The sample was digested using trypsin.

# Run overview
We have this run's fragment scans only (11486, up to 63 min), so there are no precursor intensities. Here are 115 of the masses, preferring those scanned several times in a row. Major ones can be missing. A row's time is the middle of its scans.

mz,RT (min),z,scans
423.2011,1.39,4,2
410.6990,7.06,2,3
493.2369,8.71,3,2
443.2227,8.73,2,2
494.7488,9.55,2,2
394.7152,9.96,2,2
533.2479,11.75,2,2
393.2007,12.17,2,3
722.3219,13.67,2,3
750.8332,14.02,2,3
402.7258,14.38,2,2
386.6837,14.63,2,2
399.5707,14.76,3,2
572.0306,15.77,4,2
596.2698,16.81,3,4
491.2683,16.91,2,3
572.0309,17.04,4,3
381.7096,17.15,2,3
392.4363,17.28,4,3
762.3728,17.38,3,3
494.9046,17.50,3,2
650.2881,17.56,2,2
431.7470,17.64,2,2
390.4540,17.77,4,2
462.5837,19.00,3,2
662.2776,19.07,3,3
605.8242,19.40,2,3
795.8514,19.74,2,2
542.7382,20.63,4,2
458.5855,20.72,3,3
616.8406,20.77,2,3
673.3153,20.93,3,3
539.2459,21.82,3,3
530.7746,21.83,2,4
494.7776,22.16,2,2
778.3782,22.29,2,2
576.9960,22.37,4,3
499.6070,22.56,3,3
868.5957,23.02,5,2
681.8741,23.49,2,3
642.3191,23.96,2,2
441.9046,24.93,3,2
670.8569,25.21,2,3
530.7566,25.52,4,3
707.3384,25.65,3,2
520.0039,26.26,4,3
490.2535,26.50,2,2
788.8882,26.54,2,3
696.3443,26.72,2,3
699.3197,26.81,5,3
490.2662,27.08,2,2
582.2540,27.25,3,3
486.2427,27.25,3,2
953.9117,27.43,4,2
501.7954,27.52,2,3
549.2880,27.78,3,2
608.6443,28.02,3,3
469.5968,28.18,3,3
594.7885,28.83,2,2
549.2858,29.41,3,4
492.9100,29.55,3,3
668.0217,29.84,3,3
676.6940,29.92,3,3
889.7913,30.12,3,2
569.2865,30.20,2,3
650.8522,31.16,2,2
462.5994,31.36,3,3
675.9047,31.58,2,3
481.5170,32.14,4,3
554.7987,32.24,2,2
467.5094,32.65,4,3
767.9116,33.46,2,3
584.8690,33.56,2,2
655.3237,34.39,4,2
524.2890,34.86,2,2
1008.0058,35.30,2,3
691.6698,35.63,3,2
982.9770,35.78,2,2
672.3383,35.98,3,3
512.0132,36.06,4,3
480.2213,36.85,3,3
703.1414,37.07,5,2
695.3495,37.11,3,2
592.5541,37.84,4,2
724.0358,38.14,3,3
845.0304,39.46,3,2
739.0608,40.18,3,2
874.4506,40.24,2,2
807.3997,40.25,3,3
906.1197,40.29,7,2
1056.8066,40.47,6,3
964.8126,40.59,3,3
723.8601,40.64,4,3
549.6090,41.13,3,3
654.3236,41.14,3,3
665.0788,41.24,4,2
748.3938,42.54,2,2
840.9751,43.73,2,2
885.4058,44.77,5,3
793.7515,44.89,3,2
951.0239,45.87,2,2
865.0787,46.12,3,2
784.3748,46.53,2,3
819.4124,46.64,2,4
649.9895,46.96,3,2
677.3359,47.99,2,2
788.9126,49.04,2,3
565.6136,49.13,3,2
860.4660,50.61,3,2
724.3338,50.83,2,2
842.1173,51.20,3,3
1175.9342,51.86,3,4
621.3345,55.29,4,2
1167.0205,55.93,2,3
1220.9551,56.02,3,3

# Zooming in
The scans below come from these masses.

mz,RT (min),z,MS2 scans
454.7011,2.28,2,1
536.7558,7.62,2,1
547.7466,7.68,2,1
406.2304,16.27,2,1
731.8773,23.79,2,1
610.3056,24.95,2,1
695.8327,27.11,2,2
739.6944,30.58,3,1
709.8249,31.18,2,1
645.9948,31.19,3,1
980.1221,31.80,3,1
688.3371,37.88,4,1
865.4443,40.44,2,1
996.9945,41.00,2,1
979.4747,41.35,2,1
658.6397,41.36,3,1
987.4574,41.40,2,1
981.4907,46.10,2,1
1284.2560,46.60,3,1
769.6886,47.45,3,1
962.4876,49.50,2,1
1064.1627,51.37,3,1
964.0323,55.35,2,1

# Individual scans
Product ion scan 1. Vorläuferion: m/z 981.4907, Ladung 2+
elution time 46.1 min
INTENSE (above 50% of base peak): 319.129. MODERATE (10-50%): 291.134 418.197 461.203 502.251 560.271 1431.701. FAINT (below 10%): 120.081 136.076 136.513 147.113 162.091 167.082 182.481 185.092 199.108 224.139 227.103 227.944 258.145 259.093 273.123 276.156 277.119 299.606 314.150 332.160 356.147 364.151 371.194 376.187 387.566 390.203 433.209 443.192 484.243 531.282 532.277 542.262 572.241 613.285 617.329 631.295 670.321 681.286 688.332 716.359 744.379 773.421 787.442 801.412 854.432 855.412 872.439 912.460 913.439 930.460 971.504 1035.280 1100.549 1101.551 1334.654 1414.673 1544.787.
Leading candidate: (+26)-EYVLPSFEVQLEPEEK
Conf.: 0.90
Labelled peaks:
120.081  Imm-F
136.076  Imm-Y
147.113  y1
167.082  PS-H2O internal
185.092  PS internal
199.108  EP-CO internal
227.103  EP internal
258.145  y2-H2O
259.093  EE internal
276.156  y2
277.119  FE internal
291.134  a2
314.150  PSF-H2O internal
319.129  b2
332.160  PSF internal
356.147  EPE internal
364.151  SFE internal
371.194  QLE internal
376.187  FEV internal
390.203  a3
418.197  b3
461.203  PSFE internal
484.243  y4-H2O
502.251  y4
531.282  b4
542.262  y9-NH3^2+
560.271  PSFEV internal
613.285  y5-H2O
631.295  y5
688.332  PSFEVQ internal
716.359  y12^2+
744.379  y6
854.432  y7-H2O
855.412  y7-NH3
872.439  y7
971.504  y8
1100.549  y9
1101.551  y9 isotope
1334.654  y11
1414.673  y12-NH3
1431.701  y12
1544.787  y13

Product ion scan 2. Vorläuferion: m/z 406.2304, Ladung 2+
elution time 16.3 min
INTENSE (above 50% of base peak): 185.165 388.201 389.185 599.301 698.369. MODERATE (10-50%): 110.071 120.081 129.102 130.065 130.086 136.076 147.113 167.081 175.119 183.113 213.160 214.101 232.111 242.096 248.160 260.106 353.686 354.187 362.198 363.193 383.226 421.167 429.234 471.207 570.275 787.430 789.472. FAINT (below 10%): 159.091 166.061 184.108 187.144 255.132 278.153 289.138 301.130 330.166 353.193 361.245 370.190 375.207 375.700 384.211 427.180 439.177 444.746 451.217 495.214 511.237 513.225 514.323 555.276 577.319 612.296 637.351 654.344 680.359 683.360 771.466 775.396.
Leading candidate: LVTDLTK, carrying a sodium ion in place of a proton (+21.982 Da) at an undetermined site
Conf.: 0.90
Labelled peaks:
129.102  y1-H2O
130.086  y1-NH3
147.113  y1
185.165  a2
213.160  b2
248.160  y2
361.245  y3
451.217  b4
599.301  y5
680.359  y6-H2O
698.369  y6

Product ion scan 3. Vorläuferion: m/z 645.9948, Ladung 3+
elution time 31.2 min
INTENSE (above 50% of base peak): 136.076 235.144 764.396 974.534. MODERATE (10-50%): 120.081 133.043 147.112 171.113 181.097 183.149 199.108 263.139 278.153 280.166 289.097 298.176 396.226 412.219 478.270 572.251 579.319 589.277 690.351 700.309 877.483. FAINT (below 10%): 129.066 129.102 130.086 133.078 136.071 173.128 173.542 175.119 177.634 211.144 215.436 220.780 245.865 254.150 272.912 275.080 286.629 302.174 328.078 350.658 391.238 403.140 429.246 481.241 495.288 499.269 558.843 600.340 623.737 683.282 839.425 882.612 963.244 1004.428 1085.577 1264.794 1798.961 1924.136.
Leading candidate: VYPTVNC(cam)QPLGQTSLMK
Conf.: 0.99
Labelled peaks:
129.102  y1-H2O
130.086  y1-NH3
133.043  Imm-C(cam)
136.076  Imm-Y
147.112  y1
171.113  LG internal
181.097  PT-H2O internal
183.149  PL-CO internal
199.108  PT internal
211.144  PL internal
235.144  a2
263.139  b2
275.080  NC(cam) internal
278.153  y2
280.166  PTV-H2O internal
289.097  C(cam)Q internal
298.176  PTV internal
391.238  y3
396.226  QPLG internal
403.140  NC(cam)Q internal
412.219  PTVN internal
478.270  y4
572.251  PTVNC(cam) internal
579.319  y5
690.351  y6-NH3
700.309  PTVNC(cam)Q internal
764.396  y7
877.483  y8
974.534  y9
1085.577  y10-NH3

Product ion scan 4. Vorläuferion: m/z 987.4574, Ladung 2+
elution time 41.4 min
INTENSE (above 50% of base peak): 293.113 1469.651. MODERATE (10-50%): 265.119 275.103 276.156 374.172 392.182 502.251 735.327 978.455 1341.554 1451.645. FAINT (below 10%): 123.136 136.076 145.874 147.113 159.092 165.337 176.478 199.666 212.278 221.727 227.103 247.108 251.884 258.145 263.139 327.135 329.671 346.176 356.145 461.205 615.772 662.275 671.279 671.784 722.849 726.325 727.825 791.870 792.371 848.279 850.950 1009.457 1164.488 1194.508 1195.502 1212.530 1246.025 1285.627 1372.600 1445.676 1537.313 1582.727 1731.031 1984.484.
Against scan 1, this peptide measures about 11.93 Da heavier. Recurring here: scan 1's y1, y2 and y4.
Leading candidate: EYVLPSFEVQLEPEEK and a calcium ion in place of two protons (+37.947 Da), position not fixed by the fragments
Conf.: 0.90
Labelled peaks:
136.076  Imm-Y
147.113  y1
227.103  PE internal
258.145  y2-H2O
263.139  YV internal
265.119  a2
275.103  b2-H2O
276.156  y2
293.113  b2
356.145  PEE internal
374.172  b3-H2O
392.182  b3
461.205  PSFE internal
502.251  y4
726.325  y12-H2O^2+
735.327  y12^2+
791.870  y13^2+
792.371  y13^2+ isotope
978.455  precursor-H2O^2+
1009.457  y8
1372.600  y11
1451.645  y12-H2O
1469.651  y12
1582.727  y13

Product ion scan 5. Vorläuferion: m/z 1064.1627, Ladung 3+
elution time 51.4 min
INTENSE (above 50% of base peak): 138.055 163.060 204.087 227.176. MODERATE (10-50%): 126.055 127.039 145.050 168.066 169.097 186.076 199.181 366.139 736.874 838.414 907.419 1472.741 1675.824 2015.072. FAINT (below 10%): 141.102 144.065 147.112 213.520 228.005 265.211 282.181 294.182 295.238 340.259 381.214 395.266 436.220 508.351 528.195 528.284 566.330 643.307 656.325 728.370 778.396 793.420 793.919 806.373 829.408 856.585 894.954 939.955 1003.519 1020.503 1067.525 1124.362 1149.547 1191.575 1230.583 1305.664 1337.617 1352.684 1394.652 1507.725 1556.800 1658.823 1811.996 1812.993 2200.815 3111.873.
Leading candidate: ILIPALGN(HexNAc2Hex6)ITYDFSFK
Conf.: 0.90
Labelled peaks:
138.055  HexNAc fragment oxonium
141.102  PA-CO internal
144.065  HexNAc fragment oxonium
147.112  y1
168.066  HexNAc-2H2O oxonium
169.097  PA internal
186.076  HexNAc-H2O oxonium
199.181  a2
204.087  HexNAc oxonium
227.176  b2
282.181  IPA internal
294.182  y2
340.259  b3
366.139  HexHexNAc oxonium
381.214  y3
395.266  LIPA internal
508.351  b5
528.195  Hex2HexNAc oxonium
528.284  y4
566.330  PALGNI internal
643.307  y5
736.874  y13^2+
793.420  y14^2+
793.919  y14^2+ isotope
806.373  y6
907.419  y7
1020.503  y8
1191.575  y10
1472.741  y13
1811.996  Y0
1812.993  Y0 isotope
2015.072  Y1

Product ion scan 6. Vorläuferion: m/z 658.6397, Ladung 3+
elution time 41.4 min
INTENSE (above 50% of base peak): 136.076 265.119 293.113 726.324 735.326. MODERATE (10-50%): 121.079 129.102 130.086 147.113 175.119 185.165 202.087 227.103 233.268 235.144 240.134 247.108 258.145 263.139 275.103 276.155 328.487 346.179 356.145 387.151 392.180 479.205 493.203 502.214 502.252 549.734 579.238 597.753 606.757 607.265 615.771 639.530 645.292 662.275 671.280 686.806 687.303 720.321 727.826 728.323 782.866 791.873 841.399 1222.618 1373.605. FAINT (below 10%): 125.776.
Leading candidate: EYVLPSFEVQLEPEEK plus a calcium ion in place of two protons (+37.947 Da), site not determined
Conf.: 0.40
Labelled peaks:
129.102  y1-H2O
130.086  y1-NH3
136.076  Imm-Y
147.113  y1
227.103  EP internal
235.144  YV-CO internal
258.145  y2-H2O
263.139  YV internal
265.119  a2
275.103  b2-H2O
276.155  y2
293.113  b2
356.145  EPE internal
392.180  b3
502.252  y4
686.806  y11^2+
687.303  y11^2+ isotope
726.324  y12-H2O^2+
735.326  y12^2+
782.866  y13-H2O^2+
791.873  y13^2+
841.399  y14^2+

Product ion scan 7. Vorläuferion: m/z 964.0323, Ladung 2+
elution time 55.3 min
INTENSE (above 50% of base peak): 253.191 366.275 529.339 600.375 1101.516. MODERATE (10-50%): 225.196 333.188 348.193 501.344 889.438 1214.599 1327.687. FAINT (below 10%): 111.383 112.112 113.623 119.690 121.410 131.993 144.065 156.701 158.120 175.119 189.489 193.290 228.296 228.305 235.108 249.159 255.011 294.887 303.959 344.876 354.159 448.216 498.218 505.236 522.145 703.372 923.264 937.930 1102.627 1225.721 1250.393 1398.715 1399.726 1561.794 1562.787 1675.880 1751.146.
Leading candidate: (+26)-LLIYAILPDGEVVGDSAR
Conf.: 0.90
Labelled peaks:
112.112  a1
175.119  y1
225.196  a2
235.108  YA internal
253.191  b2
333.188  y3
348.193  IYA internal
366.275  b3
448.216  y4
498.218  PDGEV internal
501.344  a4
505.236  y5
529.339  b4
600.375  b5
703.372  y7
889.438  y9
1101.516  y11
1214.599  y12
1327.687  y13
1398.715  y14
1399.726  y14 isotope
1561.794  y15
1562.787  y15 isotope

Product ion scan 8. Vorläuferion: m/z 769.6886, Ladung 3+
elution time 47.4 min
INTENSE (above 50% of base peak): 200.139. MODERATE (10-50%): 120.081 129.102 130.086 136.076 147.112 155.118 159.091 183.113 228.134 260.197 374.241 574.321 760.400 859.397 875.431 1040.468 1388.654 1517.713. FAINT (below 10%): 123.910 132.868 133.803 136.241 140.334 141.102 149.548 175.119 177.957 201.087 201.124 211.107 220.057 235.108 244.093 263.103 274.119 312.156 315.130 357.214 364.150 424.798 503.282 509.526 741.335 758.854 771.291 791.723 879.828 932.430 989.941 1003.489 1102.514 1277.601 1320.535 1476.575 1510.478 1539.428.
Leading candidate: unidentified

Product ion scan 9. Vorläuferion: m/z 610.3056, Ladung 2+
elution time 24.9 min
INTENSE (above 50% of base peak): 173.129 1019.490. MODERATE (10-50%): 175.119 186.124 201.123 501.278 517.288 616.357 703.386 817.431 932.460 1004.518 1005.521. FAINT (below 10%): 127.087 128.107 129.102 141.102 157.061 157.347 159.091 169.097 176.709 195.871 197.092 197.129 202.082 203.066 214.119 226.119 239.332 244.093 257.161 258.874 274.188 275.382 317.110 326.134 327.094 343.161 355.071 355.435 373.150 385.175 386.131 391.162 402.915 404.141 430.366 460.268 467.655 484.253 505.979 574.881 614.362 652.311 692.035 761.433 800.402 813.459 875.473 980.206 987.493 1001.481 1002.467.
Leading candidate: SLSDNSVGWVR
Conf.: 0.99
Labelled peaks:
159.091  Imm-W
173.129  a2
175.119  y1
201.123  b2
202.082  NS internal
203.066  SD internal
257.161  y2-NH3
274.188  y2
317.110  SDN internal
385.175  b4-H2O
404.141  SDNS internal
460.268  y3
517.288  y4
616.357  y5
703.386  y6
800.402  y7-NH3
817.431  y7
932.460  y8
1001.481  y9-H2O
1002.467  y9-NH3
1019.490  y9

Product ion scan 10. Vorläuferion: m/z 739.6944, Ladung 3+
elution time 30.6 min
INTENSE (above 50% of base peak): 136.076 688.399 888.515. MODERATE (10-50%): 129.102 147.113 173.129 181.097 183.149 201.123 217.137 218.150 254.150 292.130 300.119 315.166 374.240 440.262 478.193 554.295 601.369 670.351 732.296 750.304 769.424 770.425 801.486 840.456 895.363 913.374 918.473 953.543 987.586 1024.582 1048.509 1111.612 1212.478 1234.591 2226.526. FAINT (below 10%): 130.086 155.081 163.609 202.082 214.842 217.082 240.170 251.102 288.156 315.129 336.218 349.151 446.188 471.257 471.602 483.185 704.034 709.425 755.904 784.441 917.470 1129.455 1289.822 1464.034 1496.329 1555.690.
Leading candidate: YQGEQGSYSETVSISNLGVAK
Conf.: 0.99
Labelled peaks:
129.102  y1-H2O
130.086  y1-NH3
136.076  Imm-Y
147.113  y1
201.123  y2-NH3
202.082  SN internal
217.082  SE internal
218.150  y2
251.102  SY internal
288.156  TVS internal
292.130  b2
315.129  QGE internal
315.166  ISN internal
349.151  b3
374.240  y4
478.193  b4
601.369  y6
688.399  y7
732.296  b7-H2O
750.304  b7
801.486  y8
888.515  y9
895.363  b8-H2O
913.374  b8
987.586  y10
1129.455  b10
1212.478  b11-H2O

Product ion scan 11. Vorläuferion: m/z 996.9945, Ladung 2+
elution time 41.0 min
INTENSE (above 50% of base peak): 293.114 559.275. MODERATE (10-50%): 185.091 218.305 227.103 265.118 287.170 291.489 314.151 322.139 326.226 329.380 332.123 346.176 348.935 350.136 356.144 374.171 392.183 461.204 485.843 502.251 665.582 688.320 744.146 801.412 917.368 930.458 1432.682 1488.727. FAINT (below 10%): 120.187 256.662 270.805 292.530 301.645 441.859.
Leading candidate: EYVLPSFEVQLEPEE(cam)K
Conf.: 0.20
Could also be: EYVLPSFEVQLEPE(cam)EK (0.20)
Too few site-determining ions to place the modification firmly.
Labelled peaks, assuming the first:
185.091  PS internal
227.103  EP internal
265.118  a2
293.114  b2
356.144  EPE internal
374.171  b3-H2O
392.183  b3
461.204  PSFE internal
559.275  y4
688.320  y5
801.412  y6
1488.727  y12

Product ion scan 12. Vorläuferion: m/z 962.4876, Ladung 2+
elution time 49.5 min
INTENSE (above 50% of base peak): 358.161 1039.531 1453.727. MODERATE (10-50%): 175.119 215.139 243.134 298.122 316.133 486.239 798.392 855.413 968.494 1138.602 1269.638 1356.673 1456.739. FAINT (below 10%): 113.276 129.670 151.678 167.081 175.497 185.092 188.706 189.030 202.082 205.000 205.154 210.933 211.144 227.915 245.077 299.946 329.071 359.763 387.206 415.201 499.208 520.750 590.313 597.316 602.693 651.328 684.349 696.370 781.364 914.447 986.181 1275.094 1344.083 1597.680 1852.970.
Leading candidate: IEDLPSMVALGNSFFQR
Conf.: 0.99
Labelled peaks:
167.081  PS-H2O internal
175.119  y1
185.092  PS internal
202.082  NS internal
211.144  LP internal
215.139  a2
243.134  b2
245.077  ED internal
298.122  PSM-H2O internal
316.133  PSM internal
358.161  b3
415.201  PSMV internal
486.239  PSMVA internal
597.316  y4
684.349  y5
781.364  y6-NH3
798.392  y6
855.413  y7
968.494  y8
1039.531  y9
1138.602  y10
1269.638  y11
1356.673  y12
1453.727  y13

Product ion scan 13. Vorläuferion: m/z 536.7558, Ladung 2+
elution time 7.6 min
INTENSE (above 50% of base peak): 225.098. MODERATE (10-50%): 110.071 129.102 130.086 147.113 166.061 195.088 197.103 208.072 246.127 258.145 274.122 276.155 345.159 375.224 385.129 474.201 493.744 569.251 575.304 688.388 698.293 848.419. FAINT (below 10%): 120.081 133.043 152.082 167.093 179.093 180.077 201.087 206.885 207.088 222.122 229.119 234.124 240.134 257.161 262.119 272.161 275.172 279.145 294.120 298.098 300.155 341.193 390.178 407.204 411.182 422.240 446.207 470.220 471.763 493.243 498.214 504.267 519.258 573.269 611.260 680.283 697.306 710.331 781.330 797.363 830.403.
Leading candidate: SHC(cam)IAEVEK
Conf.: 0.99
Labelled peaks:
110.071  Imm-H
129.102  y1-H2O
130.086  y1-NH3
133.043  Imm-C(cam)
147.113  y1
197.103  a2
201.087  AE internal
207.088  b2-H2O
225.098  b2
229.119  EV internal
246.127  C(cam)I-CO internal
258.145  y2-H2O
274.122  C(cam)I internal
276.155  y2
298.098  HC(cam) internal
300.155  AEV internal
345.159  C(cam)IA internal
375.224  y3
385.129  b3
390.178  b7-H2O^2+
411.182  HC(cam)I internal
470.220  a4
474.201  C(cam)IAE internal
493.243  y8^2+
498.214  b4
504.267  y4
569.251  b5
575.304  y5
680.283  b6-H2O
688.388  y6
698.293  b6
797.363  b7
830.403  y7-H2O
848.419  y7

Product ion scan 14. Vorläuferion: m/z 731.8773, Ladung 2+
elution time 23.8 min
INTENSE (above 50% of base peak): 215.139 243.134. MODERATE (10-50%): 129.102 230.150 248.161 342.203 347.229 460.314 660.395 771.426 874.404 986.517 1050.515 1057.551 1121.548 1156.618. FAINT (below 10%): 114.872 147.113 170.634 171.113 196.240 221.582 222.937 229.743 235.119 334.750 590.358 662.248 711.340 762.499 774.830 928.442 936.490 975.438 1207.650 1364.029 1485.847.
Leading candidate: LEVADM(ox)QAELVTK
Conf.: 0.99
Labelled peaks:
129.102  y1-H2O
147.113  y1
171.113  VA internal
215.139  a2
230.150  y2-H2O
243.134  b2
248.161  y2
342.203  b3
347.229  y3
460.314  y4
660.395  y6
771.426  y7-NH3
874.404  b8
986.517  y9-CH4SO
1050.515  y9
1057.551  y10-CH4SO
1121.548  y10
1156.618  y11-CH4SO

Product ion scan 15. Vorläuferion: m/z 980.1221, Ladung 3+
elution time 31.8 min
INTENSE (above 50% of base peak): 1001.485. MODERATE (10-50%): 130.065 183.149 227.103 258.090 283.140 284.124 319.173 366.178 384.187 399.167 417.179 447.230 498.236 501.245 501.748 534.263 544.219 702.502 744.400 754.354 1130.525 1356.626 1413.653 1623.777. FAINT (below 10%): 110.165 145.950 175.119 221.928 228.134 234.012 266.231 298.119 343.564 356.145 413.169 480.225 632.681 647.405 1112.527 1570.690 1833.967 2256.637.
Leading candidate: EWTVQQPGQTC(cam)PLGPEEPC(cam)PISQGSR
Conf.: 0.90
Labelled peaks:
175.119  y1
227.103  PE internal
228.134  VQ internal
258.090  C(cam)P internal
283.140  QPG internal
284.124  GPE internal
298.119  b2-H2O
319.173  y3
356.145  PEE internal
384.187  PGQT internal
399.167  b3-H2O
413.169  GPEE internal
417.179  b3
447.230  y4
498.236  b4-H2O
501.245  y9^2+
534.263  y5
544.219  PGQTC(cam) internal
744.400  y7
754.354  b6-H2O
1001.485  y9
1112.527  y10-H2O
1130.525  y10
1356.626  y12
1413.653  y13
1623.777  y15

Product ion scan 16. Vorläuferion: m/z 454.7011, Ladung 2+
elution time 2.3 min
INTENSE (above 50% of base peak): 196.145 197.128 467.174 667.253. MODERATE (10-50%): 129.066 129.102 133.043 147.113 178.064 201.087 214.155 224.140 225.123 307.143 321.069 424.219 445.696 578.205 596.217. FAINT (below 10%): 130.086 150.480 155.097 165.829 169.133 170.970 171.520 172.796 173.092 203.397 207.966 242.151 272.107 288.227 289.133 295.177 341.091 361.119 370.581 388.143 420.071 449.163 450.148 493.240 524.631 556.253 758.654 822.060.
Leading candidate: QIAEC(cam)C(cam)K
Conf.: 0.99
Labelled peaks:
129.102  y1-H2O
130.086  y1-NH3
133.043  Imm-C(cam)
147.113  y1
173.092  AE-CO internal
201.087  AE internal
214.155  a2
224.140  b2-H2O
225.123  b2-NH3
242.151  b2
289.133  y2-H2O
295.177  b3-H2O
307.143  y2
321.069  C(cam)C(cam) internal
361.119  AEC(cam) internal
424.219  b4-H2O
445.696  precursor-H2O^2+
449.163  y3-H2O
450.148  y3-NH3
467.174  y3
578.205  y4-H2O
596.217  y4
667.253  y5

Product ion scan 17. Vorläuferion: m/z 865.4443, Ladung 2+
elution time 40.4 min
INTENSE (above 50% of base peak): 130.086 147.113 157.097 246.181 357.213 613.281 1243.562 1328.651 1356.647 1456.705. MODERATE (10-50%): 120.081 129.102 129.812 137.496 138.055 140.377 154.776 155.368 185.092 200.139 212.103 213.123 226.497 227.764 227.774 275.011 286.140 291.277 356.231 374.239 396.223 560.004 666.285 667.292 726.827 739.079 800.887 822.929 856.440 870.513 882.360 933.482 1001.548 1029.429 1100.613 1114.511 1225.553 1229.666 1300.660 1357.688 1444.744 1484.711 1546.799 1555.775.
Leading candidate: no confident match

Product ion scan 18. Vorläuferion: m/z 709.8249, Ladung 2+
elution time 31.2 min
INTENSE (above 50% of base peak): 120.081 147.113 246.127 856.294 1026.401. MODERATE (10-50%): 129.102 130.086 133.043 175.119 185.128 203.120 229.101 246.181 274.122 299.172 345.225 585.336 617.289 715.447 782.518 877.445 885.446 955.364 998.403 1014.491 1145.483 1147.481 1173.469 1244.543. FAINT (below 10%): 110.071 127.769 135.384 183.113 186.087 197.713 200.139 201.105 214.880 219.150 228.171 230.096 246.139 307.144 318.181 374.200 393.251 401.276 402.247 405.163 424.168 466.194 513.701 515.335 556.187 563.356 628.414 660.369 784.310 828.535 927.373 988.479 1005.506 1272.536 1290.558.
Leading candidate: C(cam)LMEGAGDVAFVK, carrying a sodium ion in place of a proton (+21.982 Da) at an undetermined site
Conf.: 0.90
Labelled peaks:
120.081  Imm-F
129.102  y1-H2O
130.086  y1-NH3
133.043  a1
147.113  y1
186.087  GAG internal
228.171  y2-H2O
246.127  a2
246.181  y2
274.122  b2
318.181  VAF internal
393.251  y3
405.163  b3
556.187  b4
563.356  y5
660.369  y6-H2O
856.294  b8
927.373  a9
955.364  b9
998.403  a10
1014.491  y10
1026.401  b10
1173.469  b11
1244.543  a12
1272.536  b12

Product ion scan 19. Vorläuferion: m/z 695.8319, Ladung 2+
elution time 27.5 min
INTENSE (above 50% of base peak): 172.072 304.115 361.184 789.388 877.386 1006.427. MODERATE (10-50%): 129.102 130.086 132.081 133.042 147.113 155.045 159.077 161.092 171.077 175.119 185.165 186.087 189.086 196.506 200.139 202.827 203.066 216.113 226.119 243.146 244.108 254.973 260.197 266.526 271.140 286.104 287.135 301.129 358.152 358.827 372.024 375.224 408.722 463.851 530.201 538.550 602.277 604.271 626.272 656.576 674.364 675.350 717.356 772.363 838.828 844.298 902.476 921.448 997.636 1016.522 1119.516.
Leading candidate: TSDANINWNN(deam)LK
Conf.: 0.95
Labelled peaks:
129.102  y1-H2O
130.086  y1-NH3
147.113  y1
161.092  a2
171.077  b2-H2O
189.086  b2
260.197  y2
286.104  b3-H2O
304.115  b3
375.224  y3
530.201  NWNN(deam) internal
602.277  b6
675.350  y5
772.363  y6-NH3
789.388  y6
902.476  y7
1016.522  y8

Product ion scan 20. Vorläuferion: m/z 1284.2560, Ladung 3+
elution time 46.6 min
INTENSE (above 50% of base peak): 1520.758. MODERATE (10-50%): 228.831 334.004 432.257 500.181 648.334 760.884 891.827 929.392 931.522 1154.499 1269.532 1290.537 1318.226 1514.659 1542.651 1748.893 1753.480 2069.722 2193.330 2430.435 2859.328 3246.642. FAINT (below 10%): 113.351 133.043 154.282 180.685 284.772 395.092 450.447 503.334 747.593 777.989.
Leading candidate: C(pyrocam)LGGEWSRPQDC(cam)ISTNC(cam)VNLPTFEDAVLTDREK
Conf.: 0.35
Labelled peaks:
133.043  Imm-C(cam)
432.257  y3
500.181  b5
648.334  y5
760.884  y13^2+
929.392  b8
931.522  y8
1154.499  b10
1269.532  b11
1514.659  a13
1520.758  y13
1542.651  b13

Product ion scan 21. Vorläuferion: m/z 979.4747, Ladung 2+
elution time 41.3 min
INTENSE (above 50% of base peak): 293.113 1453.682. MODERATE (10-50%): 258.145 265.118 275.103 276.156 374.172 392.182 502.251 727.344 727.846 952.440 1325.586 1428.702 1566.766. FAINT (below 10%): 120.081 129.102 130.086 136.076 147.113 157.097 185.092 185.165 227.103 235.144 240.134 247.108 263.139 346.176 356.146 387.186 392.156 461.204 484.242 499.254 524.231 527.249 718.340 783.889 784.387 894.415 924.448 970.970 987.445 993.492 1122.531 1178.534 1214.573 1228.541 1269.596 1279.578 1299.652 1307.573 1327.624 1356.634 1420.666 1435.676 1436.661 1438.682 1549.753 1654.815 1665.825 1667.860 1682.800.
Compared with scan 1, this peptide measures about 4.03 Da lighter. Recurring here: scan 1's y1, y2 and y4.
Leading candidate: EYVLPSFEVQLEPEEK + a sodium ion in place of a proton (+21.982 Da) (site open)
Conf.: 0.90
Labelled peaks:
120.081  Imm-F
129.102  y1-H2O
130.086  y1-NH3
136.076  Imm-Y
147.113  y1
157.097  PS-CO internal
185.092  PS internal
227.103  PE internal
235.144  YV-CO internal
258.145  y2-H2O
263.139  YV internal
265.118  a2
275.103  b2-H2O
276.156  y2
293.113  b2
356.146  PEE internal
374.172  b3-H2O
387.186  y3-H2O
392.182  b3
461.204  PSFE internal
484.242  y4-H2O
502.251  y4
718.340  y12-H2O^2+
727.344  y12^2+
727.846  y12^2+ isotope
783.889  y13^2+
784.387  y13^2+ isotope
894.415  y7
970.970  precursor-NH3^2+
993.492  y8
1122.531  y9
1269.596  y10
1356.634  y11
1435.676  y12-H2O
1436.661  y12-NH3
1438.682  b12-H2O
1453.682  y12
1549.753  y13-NH3
1566.766  y13
1665.825  y14
1682.800  b14

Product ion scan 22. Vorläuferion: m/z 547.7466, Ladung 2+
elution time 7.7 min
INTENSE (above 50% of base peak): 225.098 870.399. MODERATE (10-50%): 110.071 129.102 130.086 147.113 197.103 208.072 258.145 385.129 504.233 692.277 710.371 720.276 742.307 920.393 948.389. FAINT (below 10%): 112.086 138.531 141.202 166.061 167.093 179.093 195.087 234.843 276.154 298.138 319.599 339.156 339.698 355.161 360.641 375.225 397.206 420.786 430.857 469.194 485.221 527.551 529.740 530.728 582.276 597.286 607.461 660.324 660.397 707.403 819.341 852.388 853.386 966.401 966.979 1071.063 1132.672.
Relative to scan 13, this peptide measures about 21.98 Da heavier. Shared peaks include that scan's b2, b3, y1, y2 and y3. Shifted by that mass: scan 13's b6 to 720.276, b7 to 819.341, y5 to 597.286, y6 to 710.371, y7 to 870.399.
Leading candidate: SHC(cam)IAEVEK with a sodium ion in place of a proton (+21.982 Da); the site is not settled
Conf.: 0.90
Labelled peaks:
110.071  Imm-H
129.102  y1-H2O
130.086  y1-NH3
147.113  y1
197.103  a2
225.098  b2
258.145  y2-H2O
276.154  y2
360.641  b6^2+
375.225  y3
385.129  b3
504.233  y8^2+
597.286  y5
692.277  a6
710.371  y6
720.276  b6
819.341  b7
852.388  y7-H2O
870.399  y7
920.393  a8
948.389  b8

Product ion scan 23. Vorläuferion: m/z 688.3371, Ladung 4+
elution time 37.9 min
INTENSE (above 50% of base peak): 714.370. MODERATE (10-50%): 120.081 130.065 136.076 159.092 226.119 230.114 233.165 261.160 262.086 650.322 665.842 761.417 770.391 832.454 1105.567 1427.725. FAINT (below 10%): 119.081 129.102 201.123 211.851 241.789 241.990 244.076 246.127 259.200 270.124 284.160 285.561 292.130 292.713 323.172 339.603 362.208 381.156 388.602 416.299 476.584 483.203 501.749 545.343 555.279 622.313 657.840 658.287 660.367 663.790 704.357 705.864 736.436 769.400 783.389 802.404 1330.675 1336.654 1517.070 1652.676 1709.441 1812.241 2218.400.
Leading candidate: FITC(cam)ISGEWTQPPQC(cam)IATDELRK
Conf.: 0.90
Labelled peaks:
120.081  Imm-F
129.102  y1-H2O
159.092  Imm-W
201.123  IS internal
226.119  QP internal
230.114  TQ internal
233.165  a2
244.076  TC(cam)-H2O internal
261.160  b2
262.086  TC(cam) internal
323.172  QPP internal
362.208  b3
416.299  y3
476.584  y12^3+
483.203  PPQC(cam) internal
545.343  y4
660.367  y5
665.842  y11^2+
705.864  y12-NH3^2+
714.370  y12^2+
761.417  y6
769.400  y13-H2O^2+
832.454  y7
1105.567  y9
1330.675  y11
1427.725  y12

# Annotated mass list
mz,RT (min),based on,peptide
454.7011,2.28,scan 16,QIAEC(cam)C(cam)K
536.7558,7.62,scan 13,SHC(cam)IAEVEK
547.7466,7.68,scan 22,SHC(cam)IAEVEK with a sodium ion in place of a proton (+21.982 Da); the site is not settled
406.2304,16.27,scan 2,LVTDLTK with a sodium ion in place of a proton (+21.982 Da) (unlocalised)
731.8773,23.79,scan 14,LEVADM(ox)QAELVTK
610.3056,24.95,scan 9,SLSDNSVGWVR
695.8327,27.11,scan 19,TSDANINWNN(deam)LK
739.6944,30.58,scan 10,YQGEQGSYSETVSISNLGVAK
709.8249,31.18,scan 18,"C(cam)LMEGAGDVAFVK and a sodium ion in place of a proton (+21.982 Da), position not fixed by the fragments"
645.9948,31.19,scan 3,VYPTVNC(cam)QPLGQTSLMK
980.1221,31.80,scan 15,EWTVQQPGQTC(cam)PLGPEEPC(cam)PISQGSR
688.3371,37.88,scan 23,FITC(cam)ISGEWTQPPQC(cam)IATDELRK
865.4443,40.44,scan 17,unassigned
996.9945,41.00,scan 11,EYVLPSFEVQLEPEE(cam)K (only a guess)
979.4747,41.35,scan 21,"EYVLPSFEVQLEPEEK, carrying a sodium ion in place of a proton (+21.982 Da) at an undetermined site"
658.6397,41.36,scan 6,"EYVLPSFEVQLEPEEK and a calcium ion in place of two protons (+37.947 Da), position not fixed by the fragments (only a guess)"
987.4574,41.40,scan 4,"EYVLPSFEVQLEPEEK plus a calcium ion in place of two protons (+37.947 Da), site not determined"
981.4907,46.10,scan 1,(+26)-EYVLPSFEVQLEPEEK
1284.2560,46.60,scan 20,C(pyrocam)LGGEWSRPQDC(cam)ISTNC(cam)VNLPTFEDAVLTDREK (only a guess)
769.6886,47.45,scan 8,unassigned
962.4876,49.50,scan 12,IEDLPSMVALGNSFFQR
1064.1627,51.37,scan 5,ILIPALGN(HexNAc2Hex6)ITYDFSFK
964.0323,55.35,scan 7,(+26)-LLIYAILPDGEVVGDSAR